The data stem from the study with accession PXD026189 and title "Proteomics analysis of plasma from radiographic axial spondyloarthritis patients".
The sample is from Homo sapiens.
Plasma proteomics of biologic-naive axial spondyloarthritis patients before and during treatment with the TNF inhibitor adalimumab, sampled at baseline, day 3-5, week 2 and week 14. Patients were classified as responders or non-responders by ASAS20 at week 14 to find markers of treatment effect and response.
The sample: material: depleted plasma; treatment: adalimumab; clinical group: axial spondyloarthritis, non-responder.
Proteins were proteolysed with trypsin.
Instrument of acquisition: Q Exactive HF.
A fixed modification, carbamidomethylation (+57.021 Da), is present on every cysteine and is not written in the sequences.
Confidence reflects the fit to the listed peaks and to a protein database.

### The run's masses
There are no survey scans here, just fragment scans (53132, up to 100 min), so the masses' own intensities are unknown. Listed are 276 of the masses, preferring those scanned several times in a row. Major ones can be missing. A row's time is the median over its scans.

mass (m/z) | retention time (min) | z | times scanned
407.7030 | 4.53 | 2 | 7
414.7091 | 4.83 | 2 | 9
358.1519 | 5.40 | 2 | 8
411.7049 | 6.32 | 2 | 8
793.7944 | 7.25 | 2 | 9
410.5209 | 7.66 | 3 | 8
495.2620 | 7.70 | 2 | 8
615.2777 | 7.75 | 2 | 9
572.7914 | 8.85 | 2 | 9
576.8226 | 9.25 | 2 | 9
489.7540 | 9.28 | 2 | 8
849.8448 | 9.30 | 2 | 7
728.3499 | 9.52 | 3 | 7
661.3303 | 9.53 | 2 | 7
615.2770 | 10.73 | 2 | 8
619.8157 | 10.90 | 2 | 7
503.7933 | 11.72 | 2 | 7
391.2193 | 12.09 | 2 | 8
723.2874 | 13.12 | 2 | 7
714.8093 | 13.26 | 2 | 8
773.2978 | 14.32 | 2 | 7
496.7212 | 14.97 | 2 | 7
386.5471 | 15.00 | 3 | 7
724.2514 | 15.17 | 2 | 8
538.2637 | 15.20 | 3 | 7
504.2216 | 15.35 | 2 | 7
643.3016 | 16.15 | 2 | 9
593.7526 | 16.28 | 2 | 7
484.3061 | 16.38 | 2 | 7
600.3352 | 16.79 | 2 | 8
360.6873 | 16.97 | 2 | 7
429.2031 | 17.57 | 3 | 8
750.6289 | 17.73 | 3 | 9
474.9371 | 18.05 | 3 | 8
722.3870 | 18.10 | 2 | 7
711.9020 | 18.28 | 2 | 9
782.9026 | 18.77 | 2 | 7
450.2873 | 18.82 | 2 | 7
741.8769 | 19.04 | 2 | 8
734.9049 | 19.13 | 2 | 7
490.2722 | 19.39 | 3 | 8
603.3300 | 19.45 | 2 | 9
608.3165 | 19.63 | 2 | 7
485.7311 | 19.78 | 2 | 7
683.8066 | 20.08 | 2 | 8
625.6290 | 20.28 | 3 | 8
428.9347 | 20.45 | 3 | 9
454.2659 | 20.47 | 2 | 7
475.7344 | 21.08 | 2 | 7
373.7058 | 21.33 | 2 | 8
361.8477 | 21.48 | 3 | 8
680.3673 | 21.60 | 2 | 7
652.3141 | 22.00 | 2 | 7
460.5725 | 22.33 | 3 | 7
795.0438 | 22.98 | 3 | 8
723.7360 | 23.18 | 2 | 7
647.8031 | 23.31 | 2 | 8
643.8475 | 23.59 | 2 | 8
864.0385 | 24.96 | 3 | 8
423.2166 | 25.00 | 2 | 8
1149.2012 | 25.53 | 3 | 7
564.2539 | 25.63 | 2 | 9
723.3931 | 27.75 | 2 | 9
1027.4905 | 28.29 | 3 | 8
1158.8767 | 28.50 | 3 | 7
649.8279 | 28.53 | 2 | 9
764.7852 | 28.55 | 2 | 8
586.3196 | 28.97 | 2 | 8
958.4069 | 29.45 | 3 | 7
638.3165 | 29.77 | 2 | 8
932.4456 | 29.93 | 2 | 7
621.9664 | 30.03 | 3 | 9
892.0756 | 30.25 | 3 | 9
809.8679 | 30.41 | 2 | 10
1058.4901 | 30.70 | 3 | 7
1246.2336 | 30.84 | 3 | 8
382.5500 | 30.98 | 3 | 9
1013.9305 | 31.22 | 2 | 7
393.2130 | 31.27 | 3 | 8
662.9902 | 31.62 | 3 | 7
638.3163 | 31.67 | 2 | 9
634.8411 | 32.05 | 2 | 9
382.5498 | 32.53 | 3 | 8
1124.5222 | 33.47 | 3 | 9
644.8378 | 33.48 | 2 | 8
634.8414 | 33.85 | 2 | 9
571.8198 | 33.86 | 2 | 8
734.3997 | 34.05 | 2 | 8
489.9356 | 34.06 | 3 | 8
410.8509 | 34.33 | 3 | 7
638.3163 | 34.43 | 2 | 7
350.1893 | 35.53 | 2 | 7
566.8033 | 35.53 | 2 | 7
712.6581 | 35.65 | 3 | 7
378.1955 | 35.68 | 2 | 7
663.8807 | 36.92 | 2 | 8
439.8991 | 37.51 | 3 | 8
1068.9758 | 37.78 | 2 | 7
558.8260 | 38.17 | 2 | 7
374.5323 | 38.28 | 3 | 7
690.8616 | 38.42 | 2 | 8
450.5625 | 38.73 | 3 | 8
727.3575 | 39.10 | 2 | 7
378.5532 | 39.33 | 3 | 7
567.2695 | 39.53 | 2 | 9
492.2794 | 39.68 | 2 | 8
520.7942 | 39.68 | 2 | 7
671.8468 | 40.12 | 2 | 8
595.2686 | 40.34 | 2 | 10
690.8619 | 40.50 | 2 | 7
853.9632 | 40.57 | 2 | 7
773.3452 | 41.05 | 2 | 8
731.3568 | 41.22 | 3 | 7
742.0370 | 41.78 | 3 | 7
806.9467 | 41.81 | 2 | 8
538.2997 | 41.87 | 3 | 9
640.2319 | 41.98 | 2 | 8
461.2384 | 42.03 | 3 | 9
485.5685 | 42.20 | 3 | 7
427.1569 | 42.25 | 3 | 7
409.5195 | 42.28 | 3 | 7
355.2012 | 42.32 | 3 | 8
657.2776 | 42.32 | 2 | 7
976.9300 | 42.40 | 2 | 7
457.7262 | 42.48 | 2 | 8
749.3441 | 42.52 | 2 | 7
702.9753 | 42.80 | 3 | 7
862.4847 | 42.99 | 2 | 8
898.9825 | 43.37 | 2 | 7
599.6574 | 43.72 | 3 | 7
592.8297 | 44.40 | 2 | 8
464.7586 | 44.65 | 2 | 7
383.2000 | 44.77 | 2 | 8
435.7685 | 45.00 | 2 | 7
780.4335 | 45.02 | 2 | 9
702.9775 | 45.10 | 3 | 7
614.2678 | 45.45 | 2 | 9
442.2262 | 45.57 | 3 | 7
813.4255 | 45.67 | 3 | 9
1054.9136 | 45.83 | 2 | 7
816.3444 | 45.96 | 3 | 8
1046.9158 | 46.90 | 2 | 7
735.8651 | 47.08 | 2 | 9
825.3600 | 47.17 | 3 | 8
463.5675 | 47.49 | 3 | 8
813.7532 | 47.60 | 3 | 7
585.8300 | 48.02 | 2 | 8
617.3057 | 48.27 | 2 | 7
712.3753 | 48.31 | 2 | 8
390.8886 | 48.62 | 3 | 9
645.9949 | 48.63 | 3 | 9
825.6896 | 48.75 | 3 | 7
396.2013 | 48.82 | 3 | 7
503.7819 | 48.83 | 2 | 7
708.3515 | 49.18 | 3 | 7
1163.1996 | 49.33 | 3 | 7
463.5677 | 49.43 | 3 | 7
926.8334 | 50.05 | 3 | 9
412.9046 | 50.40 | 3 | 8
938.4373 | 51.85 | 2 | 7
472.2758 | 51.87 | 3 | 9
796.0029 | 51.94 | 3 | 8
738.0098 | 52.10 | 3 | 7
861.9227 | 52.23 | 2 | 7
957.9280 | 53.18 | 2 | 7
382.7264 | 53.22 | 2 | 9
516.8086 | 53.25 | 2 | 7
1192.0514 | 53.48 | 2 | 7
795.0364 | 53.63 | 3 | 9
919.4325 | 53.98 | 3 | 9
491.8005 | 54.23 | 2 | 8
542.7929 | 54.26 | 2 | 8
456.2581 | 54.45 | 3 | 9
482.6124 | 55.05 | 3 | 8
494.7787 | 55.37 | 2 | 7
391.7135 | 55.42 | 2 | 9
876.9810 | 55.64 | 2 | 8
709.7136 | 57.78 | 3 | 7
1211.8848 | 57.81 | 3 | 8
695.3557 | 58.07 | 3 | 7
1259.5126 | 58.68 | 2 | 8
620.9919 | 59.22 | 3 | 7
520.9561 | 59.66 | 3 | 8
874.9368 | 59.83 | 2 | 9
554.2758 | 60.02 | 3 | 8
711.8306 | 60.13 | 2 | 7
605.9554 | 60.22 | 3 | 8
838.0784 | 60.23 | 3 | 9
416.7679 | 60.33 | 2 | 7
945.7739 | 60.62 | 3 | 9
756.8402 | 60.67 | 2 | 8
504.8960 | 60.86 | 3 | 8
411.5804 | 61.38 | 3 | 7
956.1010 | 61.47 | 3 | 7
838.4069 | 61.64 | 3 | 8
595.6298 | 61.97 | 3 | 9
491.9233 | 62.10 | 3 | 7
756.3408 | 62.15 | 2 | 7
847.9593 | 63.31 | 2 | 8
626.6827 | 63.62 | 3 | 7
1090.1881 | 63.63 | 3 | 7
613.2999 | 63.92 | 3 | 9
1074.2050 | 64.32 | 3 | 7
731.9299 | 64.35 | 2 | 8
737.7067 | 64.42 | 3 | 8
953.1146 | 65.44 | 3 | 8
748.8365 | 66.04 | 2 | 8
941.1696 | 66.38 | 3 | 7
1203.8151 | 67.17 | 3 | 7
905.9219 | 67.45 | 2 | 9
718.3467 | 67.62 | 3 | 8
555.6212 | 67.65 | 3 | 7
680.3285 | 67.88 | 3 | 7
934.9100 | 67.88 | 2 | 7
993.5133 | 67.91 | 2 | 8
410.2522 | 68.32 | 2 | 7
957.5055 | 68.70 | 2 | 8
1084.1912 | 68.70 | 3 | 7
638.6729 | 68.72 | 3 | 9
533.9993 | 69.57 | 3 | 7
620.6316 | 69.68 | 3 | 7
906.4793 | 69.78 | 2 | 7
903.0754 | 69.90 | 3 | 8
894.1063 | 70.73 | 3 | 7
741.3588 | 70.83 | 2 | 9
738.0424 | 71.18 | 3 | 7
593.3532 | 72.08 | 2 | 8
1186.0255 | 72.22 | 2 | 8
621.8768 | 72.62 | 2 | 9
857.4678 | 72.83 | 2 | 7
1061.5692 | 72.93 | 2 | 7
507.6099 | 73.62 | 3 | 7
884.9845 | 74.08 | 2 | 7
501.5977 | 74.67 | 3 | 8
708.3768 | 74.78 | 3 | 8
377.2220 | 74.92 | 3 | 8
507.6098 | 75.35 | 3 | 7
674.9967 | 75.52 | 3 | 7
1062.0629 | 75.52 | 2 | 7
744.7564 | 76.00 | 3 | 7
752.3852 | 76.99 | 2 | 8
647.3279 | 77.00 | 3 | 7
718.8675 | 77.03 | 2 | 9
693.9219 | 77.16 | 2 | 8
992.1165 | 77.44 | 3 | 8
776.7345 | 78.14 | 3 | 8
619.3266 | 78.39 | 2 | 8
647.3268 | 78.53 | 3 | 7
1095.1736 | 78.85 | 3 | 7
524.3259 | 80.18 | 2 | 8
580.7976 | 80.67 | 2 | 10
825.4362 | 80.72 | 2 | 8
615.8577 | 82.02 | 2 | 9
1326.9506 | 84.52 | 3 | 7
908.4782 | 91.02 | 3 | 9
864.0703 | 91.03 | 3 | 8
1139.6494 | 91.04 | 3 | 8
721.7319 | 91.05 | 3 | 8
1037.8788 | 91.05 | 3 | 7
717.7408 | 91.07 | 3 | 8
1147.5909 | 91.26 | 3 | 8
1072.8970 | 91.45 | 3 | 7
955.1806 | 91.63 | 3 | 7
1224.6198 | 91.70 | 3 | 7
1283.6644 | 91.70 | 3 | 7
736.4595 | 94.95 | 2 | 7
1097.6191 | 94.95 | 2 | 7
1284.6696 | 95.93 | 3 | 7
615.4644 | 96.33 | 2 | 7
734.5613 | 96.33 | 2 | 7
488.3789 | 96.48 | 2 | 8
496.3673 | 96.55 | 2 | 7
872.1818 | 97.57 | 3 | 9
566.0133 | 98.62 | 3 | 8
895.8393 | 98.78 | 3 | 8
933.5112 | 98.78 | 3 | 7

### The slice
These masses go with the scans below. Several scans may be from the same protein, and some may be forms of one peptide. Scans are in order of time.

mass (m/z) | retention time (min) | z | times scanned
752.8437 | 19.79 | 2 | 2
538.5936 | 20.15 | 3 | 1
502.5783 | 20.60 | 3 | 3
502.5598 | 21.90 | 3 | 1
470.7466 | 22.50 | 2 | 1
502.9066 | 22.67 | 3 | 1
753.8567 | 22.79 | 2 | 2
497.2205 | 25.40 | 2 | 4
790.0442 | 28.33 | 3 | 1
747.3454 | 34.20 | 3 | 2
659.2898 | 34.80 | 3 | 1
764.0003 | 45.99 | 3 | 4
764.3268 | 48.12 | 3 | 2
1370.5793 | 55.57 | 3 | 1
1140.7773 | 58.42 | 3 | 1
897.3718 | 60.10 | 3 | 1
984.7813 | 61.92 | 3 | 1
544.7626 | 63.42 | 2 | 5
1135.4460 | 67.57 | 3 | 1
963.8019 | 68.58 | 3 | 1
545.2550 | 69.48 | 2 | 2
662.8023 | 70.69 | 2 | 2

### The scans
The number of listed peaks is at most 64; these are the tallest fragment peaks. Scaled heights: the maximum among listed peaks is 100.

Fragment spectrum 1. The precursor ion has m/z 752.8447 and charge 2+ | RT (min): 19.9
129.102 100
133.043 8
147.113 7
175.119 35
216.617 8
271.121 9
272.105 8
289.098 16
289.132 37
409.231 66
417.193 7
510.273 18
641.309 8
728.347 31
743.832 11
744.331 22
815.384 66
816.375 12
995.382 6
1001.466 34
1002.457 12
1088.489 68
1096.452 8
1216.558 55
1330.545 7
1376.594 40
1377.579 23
Labelled peaks: 175.119 y1 +R; 409.231 y3 +PH; 510.273 y4 +T; 641.309 y5 +M; 728.347 y6 +S; 815.384 y7 +S; 1001.466 y8 +W; 1088.489 y9 +S; 1216.558 y10 +Q; 1376.594 y11 +C; 289.132 b2 +KC; 417.193 b3 +Q; 1096.452 b9; 1330.545 b11 +PH; 271.121 b2-18; 272.105 b2-17; 743.832 precursor-18^2; 744.331 precursor-17^2; 289.098 int. CQ; 133.043 Imm-C(cam)
Ranking:
- KCQSWSSMTPHR, almost certain, 99%

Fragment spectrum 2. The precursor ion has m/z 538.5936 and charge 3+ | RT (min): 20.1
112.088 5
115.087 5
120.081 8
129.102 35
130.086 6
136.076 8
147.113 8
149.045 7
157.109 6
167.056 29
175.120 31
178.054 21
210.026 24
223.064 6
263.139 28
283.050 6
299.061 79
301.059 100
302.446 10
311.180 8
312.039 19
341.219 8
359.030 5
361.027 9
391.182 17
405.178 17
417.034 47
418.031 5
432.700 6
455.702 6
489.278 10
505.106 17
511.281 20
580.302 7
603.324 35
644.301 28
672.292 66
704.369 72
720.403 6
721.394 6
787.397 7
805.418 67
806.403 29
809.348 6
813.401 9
Labelled peaks: no ion series assigned
Ranking: not identified

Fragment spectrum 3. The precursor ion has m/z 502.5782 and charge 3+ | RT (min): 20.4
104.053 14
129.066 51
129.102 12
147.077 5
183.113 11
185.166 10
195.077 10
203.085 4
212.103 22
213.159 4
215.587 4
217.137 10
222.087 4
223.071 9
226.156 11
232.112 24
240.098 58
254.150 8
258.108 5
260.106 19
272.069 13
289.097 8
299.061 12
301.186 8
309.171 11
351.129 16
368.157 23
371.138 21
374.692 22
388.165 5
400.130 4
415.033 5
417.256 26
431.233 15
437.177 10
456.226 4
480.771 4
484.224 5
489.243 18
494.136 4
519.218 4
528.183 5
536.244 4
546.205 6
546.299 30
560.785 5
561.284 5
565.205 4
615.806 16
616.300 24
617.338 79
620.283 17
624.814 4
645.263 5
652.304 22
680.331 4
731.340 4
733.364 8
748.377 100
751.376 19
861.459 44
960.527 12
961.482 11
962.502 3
Labelled peaks: 417.256 y3 +NRK; 546.299 y4 +E; 617.338 y5 +A; 309.171 y5^2; 748.377 y6 +M; 374.692 y6^2; 861.459 y7 +I; 431.233 y7^2; 960.527 y8 +V; 480.771 y8^2; 560.785 y9^2 +C; 624.814 y10^2 +Q; 258.108 b2 +EQ; 645.263 b5 +QCV; 129.102 y1-18; 615.806 y10-18^2; 616.300 y10-17^2; 680.331 y11-17^2; 240.098 b2-18; 368.157 b3-18; 528.183 b4-18; 185.166 int. VI-28; 203.085 int. MA; 213.159 int. VI; 232.112 int. CV-28; 260.106 int. CV; 289.097 int. QC; 388.165 int. QCV; 104.053 Imm-M; 561.284 y9^2 iso1
Ranking:
- EQQCVIMAENRK, almost certain, 99%

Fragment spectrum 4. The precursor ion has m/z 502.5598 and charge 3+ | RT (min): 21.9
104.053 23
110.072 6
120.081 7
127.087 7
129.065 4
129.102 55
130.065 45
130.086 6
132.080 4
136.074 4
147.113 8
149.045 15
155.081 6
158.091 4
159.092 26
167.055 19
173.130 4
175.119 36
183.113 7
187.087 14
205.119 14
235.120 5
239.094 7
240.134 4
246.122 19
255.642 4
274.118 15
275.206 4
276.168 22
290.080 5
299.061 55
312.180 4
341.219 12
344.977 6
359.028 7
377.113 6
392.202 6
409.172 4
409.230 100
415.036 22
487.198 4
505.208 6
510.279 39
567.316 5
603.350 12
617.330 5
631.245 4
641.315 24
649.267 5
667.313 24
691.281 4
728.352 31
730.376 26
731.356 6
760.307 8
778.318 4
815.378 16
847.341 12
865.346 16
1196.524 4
Relative to scan 1, the neutral mass is about 0.98 Da heavier. The peaks in common include scan 1's y1, y3, y4, y5, y6 and y7.
Labelled peaks: 175.119 y1 +R; 312.180 y2 +H; 409.230 y3 +P; 205.119 y3^2; 510.279 y4 +T; 255.642 y4^2; 641.315 y5 +M; 728.352 y6 +S; 815.378 y7 +S; 505.208 b4; 691.281 b5 +W; 778.318 b6 +S; 865.346 b7 +S; 158.091 y1-17; 392.202 y3-17; 487.198 b4-18; 760.307 b6-18; 847.341 b7-18; 235.120 int. PH; 246.122 int. SW-28; 274.118 int. SW; 290.080 int. CQ[Deamidated]; 377.113 int. CQ[Deamidated]S; 104.053 Imm-M; 110.072 Imm-H; 159.092 Imm-W
Ranking:
- KCQ[Deamidated]SWSSMTPHR, almost certain, 98%

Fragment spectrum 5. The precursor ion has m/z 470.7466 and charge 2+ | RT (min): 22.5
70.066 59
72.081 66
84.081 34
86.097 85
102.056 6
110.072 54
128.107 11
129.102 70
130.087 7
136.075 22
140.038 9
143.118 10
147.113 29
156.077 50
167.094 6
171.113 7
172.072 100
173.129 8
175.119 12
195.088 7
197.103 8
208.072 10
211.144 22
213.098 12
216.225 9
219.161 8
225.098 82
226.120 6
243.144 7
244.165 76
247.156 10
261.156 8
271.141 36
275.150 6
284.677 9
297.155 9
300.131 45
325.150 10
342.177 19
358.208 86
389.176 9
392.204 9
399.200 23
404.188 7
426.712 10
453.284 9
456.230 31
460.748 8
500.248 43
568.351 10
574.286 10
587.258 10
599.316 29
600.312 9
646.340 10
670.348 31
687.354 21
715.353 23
Labelled peaks: 156.077 y1 +H; 213.098 y2 +G; 300.131 y3 +S; 399.200 y4 +V; 500.248 y5 +T; 599.316 y6 +V; 670.348 y7 +A; 172.072 b2 +GN; 271.141 b3 +V; 342.177 b4 +A; 195.088 y2-18; 325.150 b4-17; 243.144 a3; 72.081 Imm-V; 110.072 Imm-H
Ranking:
- GNVAVTVSGH, almost certain, 99%

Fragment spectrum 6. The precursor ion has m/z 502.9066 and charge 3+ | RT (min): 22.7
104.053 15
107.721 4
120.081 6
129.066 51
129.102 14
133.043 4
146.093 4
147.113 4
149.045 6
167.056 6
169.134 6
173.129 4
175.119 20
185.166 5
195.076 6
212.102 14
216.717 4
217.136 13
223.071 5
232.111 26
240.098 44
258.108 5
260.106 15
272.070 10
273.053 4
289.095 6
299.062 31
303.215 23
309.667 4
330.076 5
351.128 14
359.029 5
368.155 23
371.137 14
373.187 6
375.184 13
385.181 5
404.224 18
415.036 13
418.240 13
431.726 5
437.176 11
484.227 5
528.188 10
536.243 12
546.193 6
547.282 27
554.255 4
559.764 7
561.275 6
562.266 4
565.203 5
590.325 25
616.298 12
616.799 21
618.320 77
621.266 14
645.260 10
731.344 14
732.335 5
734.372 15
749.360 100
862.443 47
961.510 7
Compared with scan 3, this peptide measures about 0.99 Da heavier. Recurring here: that scan's b2 and b5. Shifted by that mass, divided by the ion's charge: scan 3's y3 to 418.240, y4 to 547.282, y5 to 618.320, y5^2 to 309.667, y6 to 749.360.
Labelled peaks: 147.113 y1 +K; 303.215 y2 +R; 418.240 y3 +N[Deamidated]; 547.282 y4 +E; 618.320 y5 +A; 309.667 y5^2; 749.360 y6 +M; 375.184 y6^2; 862.443 y7 +I; 431.726 y7^2; 961.510 y8 +V; 561.275 y9^2 +C; 258.108 b2 +EQ; 546.193 b4 +QC; 645.260 b5 +V; 129.102 y1-18; 731.344 y6-18; 732.335 y6-17; 616.298 y10-18^2; 240.098 b2-18; 368.155 b3-18; 528.188 b4-18; 232.111 int. CV-28; 260.106 int. CV; 289.095 int. QC; 373.187 int. CVI; 104.053 Imm-M; 133.043 Imm-C(cam)
Ranking:
- EQQCVIMAEN[Deamidated]RK, almost certain, 99%

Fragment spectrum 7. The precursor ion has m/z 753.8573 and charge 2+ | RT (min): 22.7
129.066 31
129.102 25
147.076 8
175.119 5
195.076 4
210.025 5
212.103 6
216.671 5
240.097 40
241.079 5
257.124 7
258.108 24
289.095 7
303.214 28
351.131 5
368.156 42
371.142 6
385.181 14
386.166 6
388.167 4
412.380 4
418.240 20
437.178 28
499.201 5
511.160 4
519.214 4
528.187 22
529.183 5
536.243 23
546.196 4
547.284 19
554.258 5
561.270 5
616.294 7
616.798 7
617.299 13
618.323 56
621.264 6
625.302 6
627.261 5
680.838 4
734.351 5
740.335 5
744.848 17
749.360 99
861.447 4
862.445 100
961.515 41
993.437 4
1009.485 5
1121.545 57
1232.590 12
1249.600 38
The same neutral mass as scan 6, in a different charge state and at about the same time. Shared peaks include that scan's y2, y3, y4, y5, y6, y7, y8 and y9^2.
Labelled peaks: 303.214 y2 +RK; 418.240 y3 +N[Deamidated]; 547.284 y4 +E; 618.323 y5 +A; 749.360 y6 +M; 862.445 y7 +I; 961.515 y8 +V; 1121.545 y9 +C; 561.270 y9^2; 1249.600 y10 +Q; 625.302 y10^2; 258.108 b2 +EQ; 386.166 b3 +Q; 546.196 b4 +C; 129.102 y1-18; 616.294 y10-18^2; 616.798 y10-17^2; 240.097 b2-18; 241.079 b2-17; 368.156 b3-18; 528.187 b4-18; 627.261 b5-18; 740.335 b6-18; 744.848 precursor-18^2; 257.124 int. QQ; 289.095 int. QC; 388.167 int. QCV
Ranking:
- EQQCVIMAEN[Deamidated]RK, almost certain, 99%

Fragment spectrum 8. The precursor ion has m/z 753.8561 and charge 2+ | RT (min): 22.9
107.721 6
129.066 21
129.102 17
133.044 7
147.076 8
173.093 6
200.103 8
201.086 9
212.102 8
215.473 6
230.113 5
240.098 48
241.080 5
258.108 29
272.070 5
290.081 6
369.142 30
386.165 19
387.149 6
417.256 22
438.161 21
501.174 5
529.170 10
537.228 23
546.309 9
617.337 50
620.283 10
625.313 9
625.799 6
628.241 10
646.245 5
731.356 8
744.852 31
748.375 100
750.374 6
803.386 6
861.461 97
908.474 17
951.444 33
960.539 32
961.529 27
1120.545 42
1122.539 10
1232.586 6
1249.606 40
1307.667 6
The same precursor as scan 7 and at about the same time. A modification may sit on another residue here, which would move the fragments between the two sites. Recurring here: that scan's b2, y10 and y10^2.
Labelled peaks: 417.256 y3 +NRK; 546.309 y4 +E; 617.337 y5 +A; 748.375 y6 +M; 861.461 y7 +I; 960.539 y8 +V; 1120.545 y9 +C; 1249.606 y10 +Q[Deamidated]; 625.313 y10^2; 258.108 b2 +EQ; 387.149 b3 +Q[Deamidated]; 646.245 b5 +CV; 129.102 y1-18; 731.356 y6-17; 1232.586 y10-17; 240.098 b2-18; 241.080 b2-17; 369.142 b3-18; 529.170 b4-18; 628.241 b5-18; 230.113 a2; 744.852 precursor-18^2; 173.093 int. AE-28; 201.086 int. AE; 290.081 int. Q[Deamidated]C; 133.044 Imm-C(cam)
Ranking:
- EQQ[Deamidated]CVIMAENRK, almost certain, 99%

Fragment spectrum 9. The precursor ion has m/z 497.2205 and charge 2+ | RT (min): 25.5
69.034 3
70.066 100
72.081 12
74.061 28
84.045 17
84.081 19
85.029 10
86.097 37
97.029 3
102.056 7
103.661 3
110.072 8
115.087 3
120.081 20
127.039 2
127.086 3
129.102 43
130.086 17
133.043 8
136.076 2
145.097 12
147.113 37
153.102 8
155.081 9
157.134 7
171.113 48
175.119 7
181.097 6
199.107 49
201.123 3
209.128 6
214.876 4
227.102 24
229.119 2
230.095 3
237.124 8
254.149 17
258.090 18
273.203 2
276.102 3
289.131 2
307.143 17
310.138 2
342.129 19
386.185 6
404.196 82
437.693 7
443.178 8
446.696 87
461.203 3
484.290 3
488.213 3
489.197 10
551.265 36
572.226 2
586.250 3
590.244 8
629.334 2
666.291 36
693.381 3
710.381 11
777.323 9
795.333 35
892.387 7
Labelled peaks: 147.113 y1 +K; 307.143 y2 +C; 404.196 y3 +P; 551.265 y4 +F; 666.291 y5 +N[Deamidated]; 795.333 y6 +E; 892.387 y7 +P; 446.696 y7^2; 199.107 b2 +TP; 443.178 b4 +EN[Deamidated]; 590.244 b5 +F; 129.102 y1-18; 130.086 y1-17; 289.131 y2-18; 386.185 y3-18; 777.323 y6-18; 437.693 y7-18^2; 181.097 b2-18; 310.138 b3-18; 74.061 a1; 171.113 a2; 488.213 precursor-18^2; 227.102 int. PE; 230.095 int. PC-28; 258.090 int. PC; 342.129 int. PEN[Deamidated]; 489.197 int. PEN[Deamidated]F; 586.250 int. PEN[Deamidated]FP; 70.066 Imm-P; 84.045 Imm-E-18; 84.081 Imm-K-17; 102.056 Imm-E; 120.081 Imm-F; 133.043 Imm-C(cam)
Ranking:
- TPEN[Deamidated]FPCK, almost certain, 99%

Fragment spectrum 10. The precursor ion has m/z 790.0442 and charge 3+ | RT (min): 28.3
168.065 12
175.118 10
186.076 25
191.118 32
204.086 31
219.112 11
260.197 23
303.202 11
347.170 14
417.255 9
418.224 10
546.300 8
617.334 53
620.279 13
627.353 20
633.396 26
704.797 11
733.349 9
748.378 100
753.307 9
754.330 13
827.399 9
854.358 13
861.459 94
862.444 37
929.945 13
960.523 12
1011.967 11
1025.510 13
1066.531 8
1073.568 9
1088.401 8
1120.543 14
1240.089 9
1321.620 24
Labelled peaks: 417.255 y3 +NRK; 546.300 y4 +E; 617.334 y5 +A; 748.378 y6 +M; 861.459 y7 +I; 960.523 y8 +V; 929.945 y15^2; 219.112 b2 +AF; 347.170 b3 +Q; 704.797 b11^2; 754.330 b12^2 +V; 191.118 a2
Ranking:
- AFQYHSKEQQ[Deamidated]CVIMAENRK, about even, 50%
- AFQYHSKEQ[Deamidated]QCVIMAENRK, about even, 45%
The doubt is over which residue is modified.

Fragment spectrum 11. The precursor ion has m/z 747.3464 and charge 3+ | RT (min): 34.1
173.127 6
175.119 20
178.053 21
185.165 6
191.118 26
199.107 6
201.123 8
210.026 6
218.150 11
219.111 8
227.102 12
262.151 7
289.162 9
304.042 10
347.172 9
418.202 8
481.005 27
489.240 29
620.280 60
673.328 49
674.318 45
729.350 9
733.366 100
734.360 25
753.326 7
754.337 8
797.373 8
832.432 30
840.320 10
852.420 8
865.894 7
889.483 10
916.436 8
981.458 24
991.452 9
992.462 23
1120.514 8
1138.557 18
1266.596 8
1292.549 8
Labelled peaks: 175.119 y1 +R; 289.162 y2 +N; 418.202 y3 +E; 489.240 y4 +A; 620.280 y5 +M; 733.366 y6 +I; 832.432 y7 +V; 992.462 y8 +C; 797.373 y13^2; 865.894 y14^2 +H; 219.111 b2 +AF; 347.172 b3 +Q; 991.452 b8; 1120.514 b9 +Q[Deamidated]; 754.337 b12^2 +QCV; 191.118 a2
Ranking:
- AFQYHSKEQ[Deamidated]QCVIMAENR, more likely than not, 80%
- AFQYHSKEQQ[Deamidated]CVIMAENR, less likely, 15%
The doubt is over which residue is modified.

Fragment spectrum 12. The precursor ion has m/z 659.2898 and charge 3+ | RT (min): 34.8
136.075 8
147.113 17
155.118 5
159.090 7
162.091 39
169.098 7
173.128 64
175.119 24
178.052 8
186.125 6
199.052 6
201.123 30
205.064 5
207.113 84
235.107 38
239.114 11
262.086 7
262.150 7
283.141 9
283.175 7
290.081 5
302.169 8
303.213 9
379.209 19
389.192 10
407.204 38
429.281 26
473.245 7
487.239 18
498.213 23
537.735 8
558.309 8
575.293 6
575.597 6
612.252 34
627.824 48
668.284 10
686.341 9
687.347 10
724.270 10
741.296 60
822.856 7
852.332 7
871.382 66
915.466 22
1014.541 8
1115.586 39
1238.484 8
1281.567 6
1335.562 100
Labelled peaks: 175.119 y1 +R; 498.213 y3 +YC; 612.252 y4 +N; 741.296 y5 +E; 852.332 y6 +E[Dehydrated]; 1335.562 y11; 668.284 y11^2; 822.856 y14^2 +ATH; 871.382 y15^2 +P; 235.107 b2 +FS; 724.270 y5-17; 207.113 a2; 169.098 int. PA; 239.114 int. TH; 407.204 int. PATH; 136.075 Imm-Y
Ranking:
- FSPATHPSEGLE[Dehydrated]ENYCR, about even, 40%
- FSPATHPS[Dehydrated]EGLEENYCR, less likely, 25%
- FSPATHPSE[Dehydrated]GLEENYCR, less likely, 25%
The doubt is over which residue is modified.

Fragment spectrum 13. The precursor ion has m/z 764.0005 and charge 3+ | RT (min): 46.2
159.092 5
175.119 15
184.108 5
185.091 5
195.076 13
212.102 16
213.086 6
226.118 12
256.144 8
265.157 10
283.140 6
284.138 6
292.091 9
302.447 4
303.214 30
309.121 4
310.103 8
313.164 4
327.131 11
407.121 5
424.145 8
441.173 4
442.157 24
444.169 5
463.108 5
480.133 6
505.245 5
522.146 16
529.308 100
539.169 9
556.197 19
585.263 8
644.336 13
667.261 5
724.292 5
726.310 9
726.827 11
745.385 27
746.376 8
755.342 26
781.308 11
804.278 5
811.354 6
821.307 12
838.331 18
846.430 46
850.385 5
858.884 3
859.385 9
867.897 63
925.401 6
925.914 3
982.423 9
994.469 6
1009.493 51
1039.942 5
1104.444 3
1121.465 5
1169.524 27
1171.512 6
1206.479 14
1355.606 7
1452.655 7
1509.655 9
Labelled peaks: 175.119 y1 +R; 303.214 y2 +K; 529.308 y4 +PE; 265.157 y4^2; 644.336 y5 +D; 745.385 y6 +T; 846.430 y7 +T; 1009.493 y8 +Y; 505.245 y8^2; 1169.524 y9 +C; 585.263 y9^2; 1355.606 y10 +W; 1452.655 y11 +P; 726.827 y11^2; 755.342 y12^2 +G; 867.897 y14^2 +PQ; 982.423 y16^2 +ND; 1039.942 y17^2 +D; 212.102 b2 +NP; 327.131 b3 +D; 441.173 b4 +N; 556.197 b5 +D; 781.308 b7 +PQ; 838.331 b8 +G; 1121.465 b10 +PW; 858.884 y14-18^2; 859.385 y14-17^2; 195.076 b2-17; 309.121 b3-18; 310.103 b3-17; 424.145 b4-17; 539.169 b5-17; 821.307 b8-17; 1104.444 b10-17; 184.108 a2; 185.091 int. PD-28; 213.086 int. PD; 226.118 int. PQ; 256.144 int. PW-28; 283.140 int. PQG; 284.138 int. PW; 442.157 int. PDND; 444.169 int. PWC; 159.092 Imm-W
Ranking:
- NPDNDPQGPWCYTTDPEKR, almost certain, 99%

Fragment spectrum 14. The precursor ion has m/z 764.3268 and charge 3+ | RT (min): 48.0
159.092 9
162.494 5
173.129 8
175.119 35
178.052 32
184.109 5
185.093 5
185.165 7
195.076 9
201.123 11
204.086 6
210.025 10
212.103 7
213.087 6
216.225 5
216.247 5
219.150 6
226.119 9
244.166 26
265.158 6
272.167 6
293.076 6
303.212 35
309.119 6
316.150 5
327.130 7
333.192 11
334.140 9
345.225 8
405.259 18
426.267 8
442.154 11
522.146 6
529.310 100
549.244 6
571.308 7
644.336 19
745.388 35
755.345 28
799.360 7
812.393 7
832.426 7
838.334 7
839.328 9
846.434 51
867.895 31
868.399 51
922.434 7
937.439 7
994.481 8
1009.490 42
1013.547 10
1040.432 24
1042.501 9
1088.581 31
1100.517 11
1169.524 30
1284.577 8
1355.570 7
Against scan 13, the neutral mass is about 0.98 Da heavier. Shared peaks include that scan's y4^2, y5, y6, y7, y8, y9, y12^2 and y14^2. Shifted by that mass, divided by the ion's charge: that scan's b4 to 442.154, b8 to 839.328, y17^2 to 1040.432.
Labelled peaks: 175.119 y1 +R; 303.212 y2 +K; 529.310 y4 +PE; 265.158 y4^2; 644.336 y5 +D; 745.388 y6 +T; 846.434 y7 +T; 1009.490 y8 +Y; 1169.524 y9 +C; 755.345 y12^2 +GPW; 867.895 y14^2 +PQ; 1040.432 y17^2 +DN[Deamidated]D; 212.103 b2 +NP; 327.130 b3 +D; 442.154 b4 +N[Deamidated]; 839.328 b8; 195.076 b2-17; 309.119 b3-18; 184.109 a2; 185.093 int. PD-28; 213.087 int. PD; 226.119 int. PQ; 159.092 Imm-W; 868.399 y14^2 iso1
Ranking:
- NPDN[Deamidated]DPQGPWCYTTDPEKR, more likely than not, 65%
- NPDNDPQ[Deamidated]GPWCYTTDPEKR, less likely, 30%
The doubt is over which residue is modified.

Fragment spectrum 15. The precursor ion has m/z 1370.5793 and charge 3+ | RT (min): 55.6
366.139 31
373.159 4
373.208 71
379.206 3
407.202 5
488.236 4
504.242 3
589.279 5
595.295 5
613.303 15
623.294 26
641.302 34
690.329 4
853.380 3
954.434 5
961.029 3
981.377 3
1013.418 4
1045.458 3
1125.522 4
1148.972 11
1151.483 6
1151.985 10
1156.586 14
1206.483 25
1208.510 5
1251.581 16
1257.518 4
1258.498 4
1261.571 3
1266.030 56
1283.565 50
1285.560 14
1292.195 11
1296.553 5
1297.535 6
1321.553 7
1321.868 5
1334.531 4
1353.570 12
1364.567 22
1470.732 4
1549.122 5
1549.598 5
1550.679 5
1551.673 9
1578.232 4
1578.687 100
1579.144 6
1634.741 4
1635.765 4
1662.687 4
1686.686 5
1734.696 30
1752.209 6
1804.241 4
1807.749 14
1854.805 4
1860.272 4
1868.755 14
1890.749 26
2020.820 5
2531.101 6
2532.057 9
Labelled peaks: 373.208 y3 +PEK; 488.236 y4 +D; 589.279 y5 +T; 690.329 y6 +T; 853.380 y7 +Y; 1013.418 y8 +C; 1296.553 y10 +PW; 1353.570 y11 +G; 1578.687 y13 +PQ; 1807.749 y15 +ND; 1734.696 y29^2; 504.242 b5; 641.302 b6 +H; 954.434 b9 +PSE; 1045.458 b18^2; 1151.483 b20^2 +PD; 1208.510 b21^2 +N; 1266.030 b22^2 +D; 1868.755 b32^2; 623.294 b6-18; 1257.518 b22-17^2; 1752.209 b30-17^2; 1860.272 b32-17^2; 613.303 a6; 1364.567 precursor-17^3; 407.202 int. PATH; 1151.985 b20^2 iso1
Ranking:
- FSPATHPSEGLEENYCRNPDNDPQGPWCYTTDPEK selected as M+1, highly likely, 90%

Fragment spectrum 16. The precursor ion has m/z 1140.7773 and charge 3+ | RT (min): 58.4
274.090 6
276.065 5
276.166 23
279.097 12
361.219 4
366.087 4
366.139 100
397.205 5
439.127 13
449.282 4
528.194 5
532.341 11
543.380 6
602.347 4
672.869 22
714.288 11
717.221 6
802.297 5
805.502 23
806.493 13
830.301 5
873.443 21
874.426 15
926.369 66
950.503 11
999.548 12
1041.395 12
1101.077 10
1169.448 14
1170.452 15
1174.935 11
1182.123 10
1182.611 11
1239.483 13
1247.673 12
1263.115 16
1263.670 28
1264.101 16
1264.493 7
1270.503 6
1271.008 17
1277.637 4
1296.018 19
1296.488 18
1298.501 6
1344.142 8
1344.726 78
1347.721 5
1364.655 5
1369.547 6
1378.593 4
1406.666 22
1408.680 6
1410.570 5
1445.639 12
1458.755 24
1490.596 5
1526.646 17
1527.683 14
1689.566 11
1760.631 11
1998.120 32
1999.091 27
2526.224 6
Labelled peaks: 532.341 y5; 1174.935 y19^2; 1239.483 y20^2 +E; 1296.018 y21^2 +L; 279.097 b2 +YD; 717.221 b5 +YCD; 830.301 b6 +I; 397.205 y7-17^2
Ranking:
- YDYCDILECEEECM[Oxidation]HCSGENYDGKISK, about even, 40%

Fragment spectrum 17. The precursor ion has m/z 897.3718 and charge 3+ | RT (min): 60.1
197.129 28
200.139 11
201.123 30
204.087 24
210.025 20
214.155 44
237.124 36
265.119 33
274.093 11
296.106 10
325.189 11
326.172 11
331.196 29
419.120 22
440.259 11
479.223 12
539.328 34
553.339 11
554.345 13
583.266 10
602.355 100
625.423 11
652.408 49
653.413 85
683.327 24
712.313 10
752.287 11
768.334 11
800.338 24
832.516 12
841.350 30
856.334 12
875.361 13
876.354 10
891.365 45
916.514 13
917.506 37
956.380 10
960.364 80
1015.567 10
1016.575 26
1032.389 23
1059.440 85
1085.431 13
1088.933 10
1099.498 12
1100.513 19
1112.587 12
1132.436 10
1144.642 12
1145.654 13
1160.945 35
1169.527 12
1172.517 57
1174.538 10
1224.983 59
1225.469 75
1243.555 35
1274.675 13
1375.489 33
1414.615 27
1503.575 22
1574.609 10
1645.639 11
Labelled peaks: no ion series assigned
Ranking: no peptide assigned

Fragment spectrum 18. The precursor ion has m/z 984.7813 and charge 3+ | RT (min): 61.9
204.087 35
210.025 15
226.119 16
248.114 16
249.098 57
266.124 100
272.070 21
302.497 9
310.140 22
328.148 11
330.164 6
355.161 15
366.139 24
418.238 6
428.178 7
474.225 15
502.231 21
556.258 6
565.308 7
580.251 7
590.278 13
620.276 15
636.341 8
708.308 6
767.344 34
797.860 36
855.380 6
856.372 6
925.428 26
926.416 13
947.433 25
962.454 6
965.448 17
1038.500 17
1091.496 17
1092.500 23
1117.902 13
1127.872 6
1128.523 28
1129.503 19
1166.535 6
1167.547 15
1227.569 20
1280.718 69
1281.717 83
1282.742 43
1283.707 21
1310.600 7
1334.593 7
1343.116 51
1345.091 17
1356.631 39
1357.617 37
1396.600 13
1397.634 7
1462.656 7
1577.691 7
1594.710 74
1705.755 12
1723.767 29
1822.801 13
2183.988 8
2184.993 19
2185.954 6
Labelled peaks: 1343.116 y23^2; 266.124 b2 +HQ; 1345.091 b23^2; 1723.767 y15-18; 1334.593 y23-17^2; 248.114 b2-18; 249.098 b2-17; 310.140 int. TPE-18; 328.148 int. TPE
Ranking:
- HQKTPENYPNAGLTM[Oxidation]NYCRNPDADK selected as M+2, less likely, 25%

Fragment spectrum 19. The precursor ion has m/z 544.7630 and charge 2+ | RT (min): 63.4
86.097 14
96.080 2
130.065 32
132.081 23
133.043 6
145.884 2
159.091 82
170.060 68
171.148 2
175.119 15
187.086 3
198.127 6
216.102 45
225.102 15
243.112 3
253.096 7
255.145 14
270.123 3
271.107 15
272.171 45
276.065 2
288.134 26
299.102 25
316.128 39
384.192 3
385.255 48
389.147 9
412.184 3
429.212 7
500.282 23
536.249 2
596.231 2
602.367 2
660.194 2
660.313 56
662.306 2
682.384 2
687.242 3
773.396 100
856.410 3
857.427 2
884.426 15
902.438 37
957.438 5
Labelled peaks: 175.119 y1 +R; 272.171 y2 +P; 385.255 y3 +I; 500.282 y4 +D; 660.313 y5 +C; 773.396 y6 +L; 902.438 y7 +E; 316.128 b2 +WE; 429.212 b3 +L; 255.145 y2-17; 884.426 y7-18; 288.134 a2; 536.249 precursor-17^2; 276.065 int. CD; 389.147 int. LCD; 86.097 Imm-L/I; 133.043 Imm-C(cam); 159.091 Imm-W
Ranking:
- WELCDIPR, almost certain, 99%

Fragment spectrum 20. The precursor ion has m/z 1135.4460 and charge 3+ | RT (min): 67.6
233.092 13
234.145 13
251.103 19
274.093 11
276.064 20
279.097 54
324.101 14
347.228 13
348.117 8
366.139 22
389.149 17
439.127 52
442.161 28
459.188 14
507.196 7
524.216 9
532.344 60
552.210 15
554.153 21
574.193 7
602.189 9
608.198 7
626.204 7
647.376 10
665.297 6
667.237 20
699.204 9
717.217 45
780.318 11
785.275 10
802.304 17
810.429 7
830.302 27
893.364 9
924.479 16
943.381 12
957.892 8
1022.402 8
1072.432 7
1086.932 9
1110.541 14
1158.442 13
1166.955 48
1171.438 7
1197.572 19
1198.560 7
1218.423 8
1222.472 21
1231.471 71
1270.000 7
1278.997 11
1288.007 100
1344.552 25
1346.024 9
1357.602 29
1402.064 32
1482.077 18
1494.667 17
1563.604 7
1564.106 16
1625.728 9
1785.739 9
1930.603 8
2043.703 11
Labelled peaks: 234.145 y2 +SK; 347.228 y3 +I; 532.344 y5 +GK; 647.376 y6 +D; 810.429 y7 +Y; 924.479 y8 +N; 1110.541 y10 +GE; 1197.572 y11 +S; 1357.602 y12 +C; 1494.667 y13 +H; 1785.739 y15 +CM; 893.364 y15^2; 957.892 y16^2 +E; 1022.402 y17^2 +E; 1086.932 y18^2 +E; 1166.955 y19^2 +C; 1231.471 y20^2 +E; 1288.007 y21^2 +L; 1344.552 y22^2 +I; 1402.064 y23^2 +D; 1482.077 y24^2 +C; 1563.604 y25^2 +Y; 279.097 b2 +YD; 442.161 b3 +Y; 602.189 b4 +C; 717.217 b5 +D; 830.302 b6 +I; 943.381 b7 +L; 1072.432 b8 +E; 1158.442 y19-17^2; 1222.472 y20-18^2; 1278.997 y21-18^2; 699.204 b5-18; 251.103 a2; 574.193 a4; 802.304 a6; 276.064 int. CD; 324.101 int. YC; 389.149 int. CDI; 439.127 int. DYC; 552.210 int. YCDI; 554.153 int. DYCD; 1564.106 y25^2 iso1
Ranking:
- YDYCDILECEEECMHCSGENYDGKISK, almost certain, 99%

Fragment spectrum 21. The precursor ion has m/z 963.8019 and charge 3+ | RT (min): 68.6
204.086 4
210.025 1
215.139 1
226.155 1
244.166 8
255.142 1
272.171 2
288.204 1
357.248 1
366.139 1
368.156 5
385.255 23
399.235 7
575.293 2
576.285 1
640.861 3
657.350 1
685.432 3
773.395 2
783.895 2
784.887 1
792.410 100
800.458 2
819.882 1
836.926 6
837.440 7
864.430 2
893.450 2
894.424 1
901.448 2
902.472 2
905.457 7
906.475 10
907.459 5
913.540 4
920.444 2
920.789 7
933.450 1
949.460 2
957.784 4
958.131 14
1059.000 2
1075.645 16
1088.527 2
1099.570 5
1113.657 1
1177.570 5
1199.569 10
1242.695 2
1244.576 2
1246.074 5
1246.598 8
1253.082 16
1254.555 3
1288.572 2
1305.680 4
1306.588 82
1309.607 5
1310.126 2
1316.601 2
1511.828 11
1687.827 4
Compared with scan 19, the neutral mass is about 1800.87 Da heavier. The peaks in common include that scan's y2, y3 and y6.
Labelled peaks: 272.171 y2 +PR; 385.255 y3 +I; 773.395 y6 +LCD; 1088.527 y8 +WE; 792.410 y12^2; 1246.074 y19^2; 920.789 y21^3 +LR; 399.235 b3 +ELR; 1306.588 b10; 901.448 b14^2; 1059.000 b16^2 +WE; 1253.082 b19^2 +LCD; 1309.607 b20^2 +I; 255.142 y2-17; 783.895 y12-17^2; 1288.572 b10-18; 1244.576 b19-17^2; 215.139 a2; 957.784 precursor-18^3; 958.131 precursor-17^3
Ranking:
- ELRPWCFTTDPNKRWELCDIPR, highly likely, 90%

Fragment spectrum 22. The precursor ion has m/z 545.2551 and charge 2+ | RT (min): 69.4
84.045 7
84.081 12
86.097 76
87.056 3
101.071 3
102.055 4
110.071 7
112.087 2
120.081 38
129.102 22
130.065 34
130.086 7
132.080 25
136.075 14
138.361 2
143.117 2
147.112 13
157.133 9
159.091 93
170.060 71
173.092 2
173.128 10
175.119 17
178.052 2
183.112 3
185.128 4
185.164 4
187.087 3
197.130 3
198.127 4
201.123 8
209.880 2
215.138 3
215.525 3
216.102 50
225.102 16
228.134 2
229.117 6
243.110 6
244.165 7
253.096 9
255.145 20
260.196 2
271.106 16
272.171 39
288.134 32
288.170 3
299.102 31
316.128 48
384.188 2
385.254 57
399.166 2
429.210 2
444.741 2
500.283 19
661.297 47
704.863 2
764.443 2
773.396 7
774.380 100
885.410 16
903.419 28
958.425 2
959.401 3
Labelled peaks: no ion series assigned
Ranking: no peptide assigned

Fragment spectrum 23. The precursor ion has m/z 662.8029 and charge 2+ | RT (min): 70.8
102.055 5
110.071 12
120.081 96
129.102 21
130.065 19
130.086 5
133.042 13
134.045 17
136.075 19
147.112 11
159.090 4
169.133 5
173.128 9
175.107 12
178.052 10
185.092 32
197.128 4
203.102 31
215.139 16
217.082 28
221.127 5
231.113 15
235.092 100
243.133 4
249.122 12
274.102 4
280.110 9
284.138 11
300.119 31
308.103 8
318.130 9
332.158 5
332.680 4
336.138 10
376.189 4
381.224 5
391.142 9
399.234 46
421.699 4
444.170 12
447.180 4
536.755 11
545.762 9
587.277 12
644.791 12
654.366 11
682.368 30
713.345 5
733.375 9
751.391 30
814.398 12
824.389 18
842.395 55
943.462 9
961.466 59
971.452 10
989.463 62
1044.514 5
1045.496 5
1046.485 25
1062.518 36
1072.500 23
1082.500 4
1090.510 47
Labelled peaks: 134.045 y1 +D; 235.092 y2 +T; 336.138 y3 +T; 243.133 b2 +EL; 399.234 b3 +R; 682.368 b5 +PW; 842.395 b6 +C; 421.699 b6^2; 989.463 b7 +F; 1090.510 b8 +T; 545.762 b8^2; 217.082 y2-18; 318.130 y3-18; 381.224 b3-18; 332.680 b5-18^2; 824.389 b6-18; 971.452 b7-18; 1072.500 b8-18; 536.755 b8-18^2; 587.277 b9-18^2; 102.055 a1; 215.139 a2; 654.366 a5; 814.398 a6; 961.466 a7; 1062.518 a8; 175.107 int. TT-28; 185.092 int. TT-18; 203.102 int. TT; 221.127 int. FT-28; 231.113 int. FT-18; 249.122 int. FT; 280.110 int. CF-28; 284.138 int. PW; 308.103 int. CF; 444.170 int. PWC; 120.081 Imm-F; 133.042 Imm-C(cam); 159.090 Imm-W
Ranking:
- ELRPWCFTTD, almost certain, 99%

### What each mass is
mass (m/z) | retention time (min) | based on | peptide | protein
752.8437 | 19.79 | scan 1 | KCQSWSSMTPHR | PLG
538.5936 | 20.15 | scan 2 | unassigned | -
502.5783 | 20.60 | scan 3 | EQQCVIMAENRK | PLG (or a close relative)
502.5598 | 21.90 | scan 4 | KCQ[Deamidated]SWSSMTPHR | PLG
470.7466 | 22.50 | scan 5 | GNVAVTVSGH | PLG
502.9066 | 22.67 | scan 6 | EQQCVIMAEN[Deamidated]RK | PLG (or a close relative)
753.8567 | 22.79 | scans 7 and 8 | EQQ[Deamidated]CVIMAENRK | PLG (or a close relative)
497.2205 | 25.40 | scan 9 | TPEN[Deamidated]FPCK | PLG
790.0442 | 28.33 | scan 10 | AFQYHSKEQQ[Deamidated]CVIMAENRK (site uncertain) | PLG (or a close relative)
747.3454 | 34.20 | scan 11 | AFQYHSKEQ[Deamidated]QCVIMAENR (site uncertain) | PLG (or a close relative)
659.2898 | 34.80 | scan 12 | FSPATHPSEGLE[Dehydrated]ENYCR (site uncertain) | PLG
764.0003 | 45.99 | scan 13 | NPDNDPQGPWCYTTDPEKR | PLG
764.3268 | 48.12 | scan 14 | NPDN[Deamidated]DPQGPWCYTTDPEKR (site uncertain) | PLG
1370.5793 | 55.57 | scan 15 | FSPATHPSEGLEENYCRNPDNDPQGPWCYTTDPEK selected as M+1 | PLG
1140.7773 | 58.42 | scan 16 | YDYCDILECEEECM[Oxidation]HCSGENYDGKISK (only a guess) | PLG, if the peptide is right
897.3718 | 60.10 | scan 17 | unassigned | -
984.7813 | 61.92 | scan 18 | HQKTPENYPNAGLTM[Oxidation]NYCRNPDADK selected as M+2 (only a guess) | PLG, if the peptide is right
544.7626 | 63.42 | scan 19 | WELCDIPR | PLG
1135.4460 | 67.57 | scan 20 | YDYCDILECEEECMHCSGENYDGKISK | PLG
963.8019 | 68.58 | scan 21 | ELRPWCFTTDPNKRWELCDIPR | PLG
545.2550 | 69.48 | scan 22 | unassigned | -
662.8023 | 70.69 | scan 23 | ELRPWCFTTD | PLG

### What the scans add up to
- Scans 1, 3, 4, 5, 6, 7, 8, 9, 10, 11, 12, 13, 14, 15, 19, 20, 21 and 23: 13 peptides of Plasminogen (PLG, P00747). These scans cover residues 63-81, 137-199, 240-261, 285-294, 310-317 and 397-408 of its 810 residues. 3 of the peptides could also come from a close relative. Scans 16 and 18 may belong here too.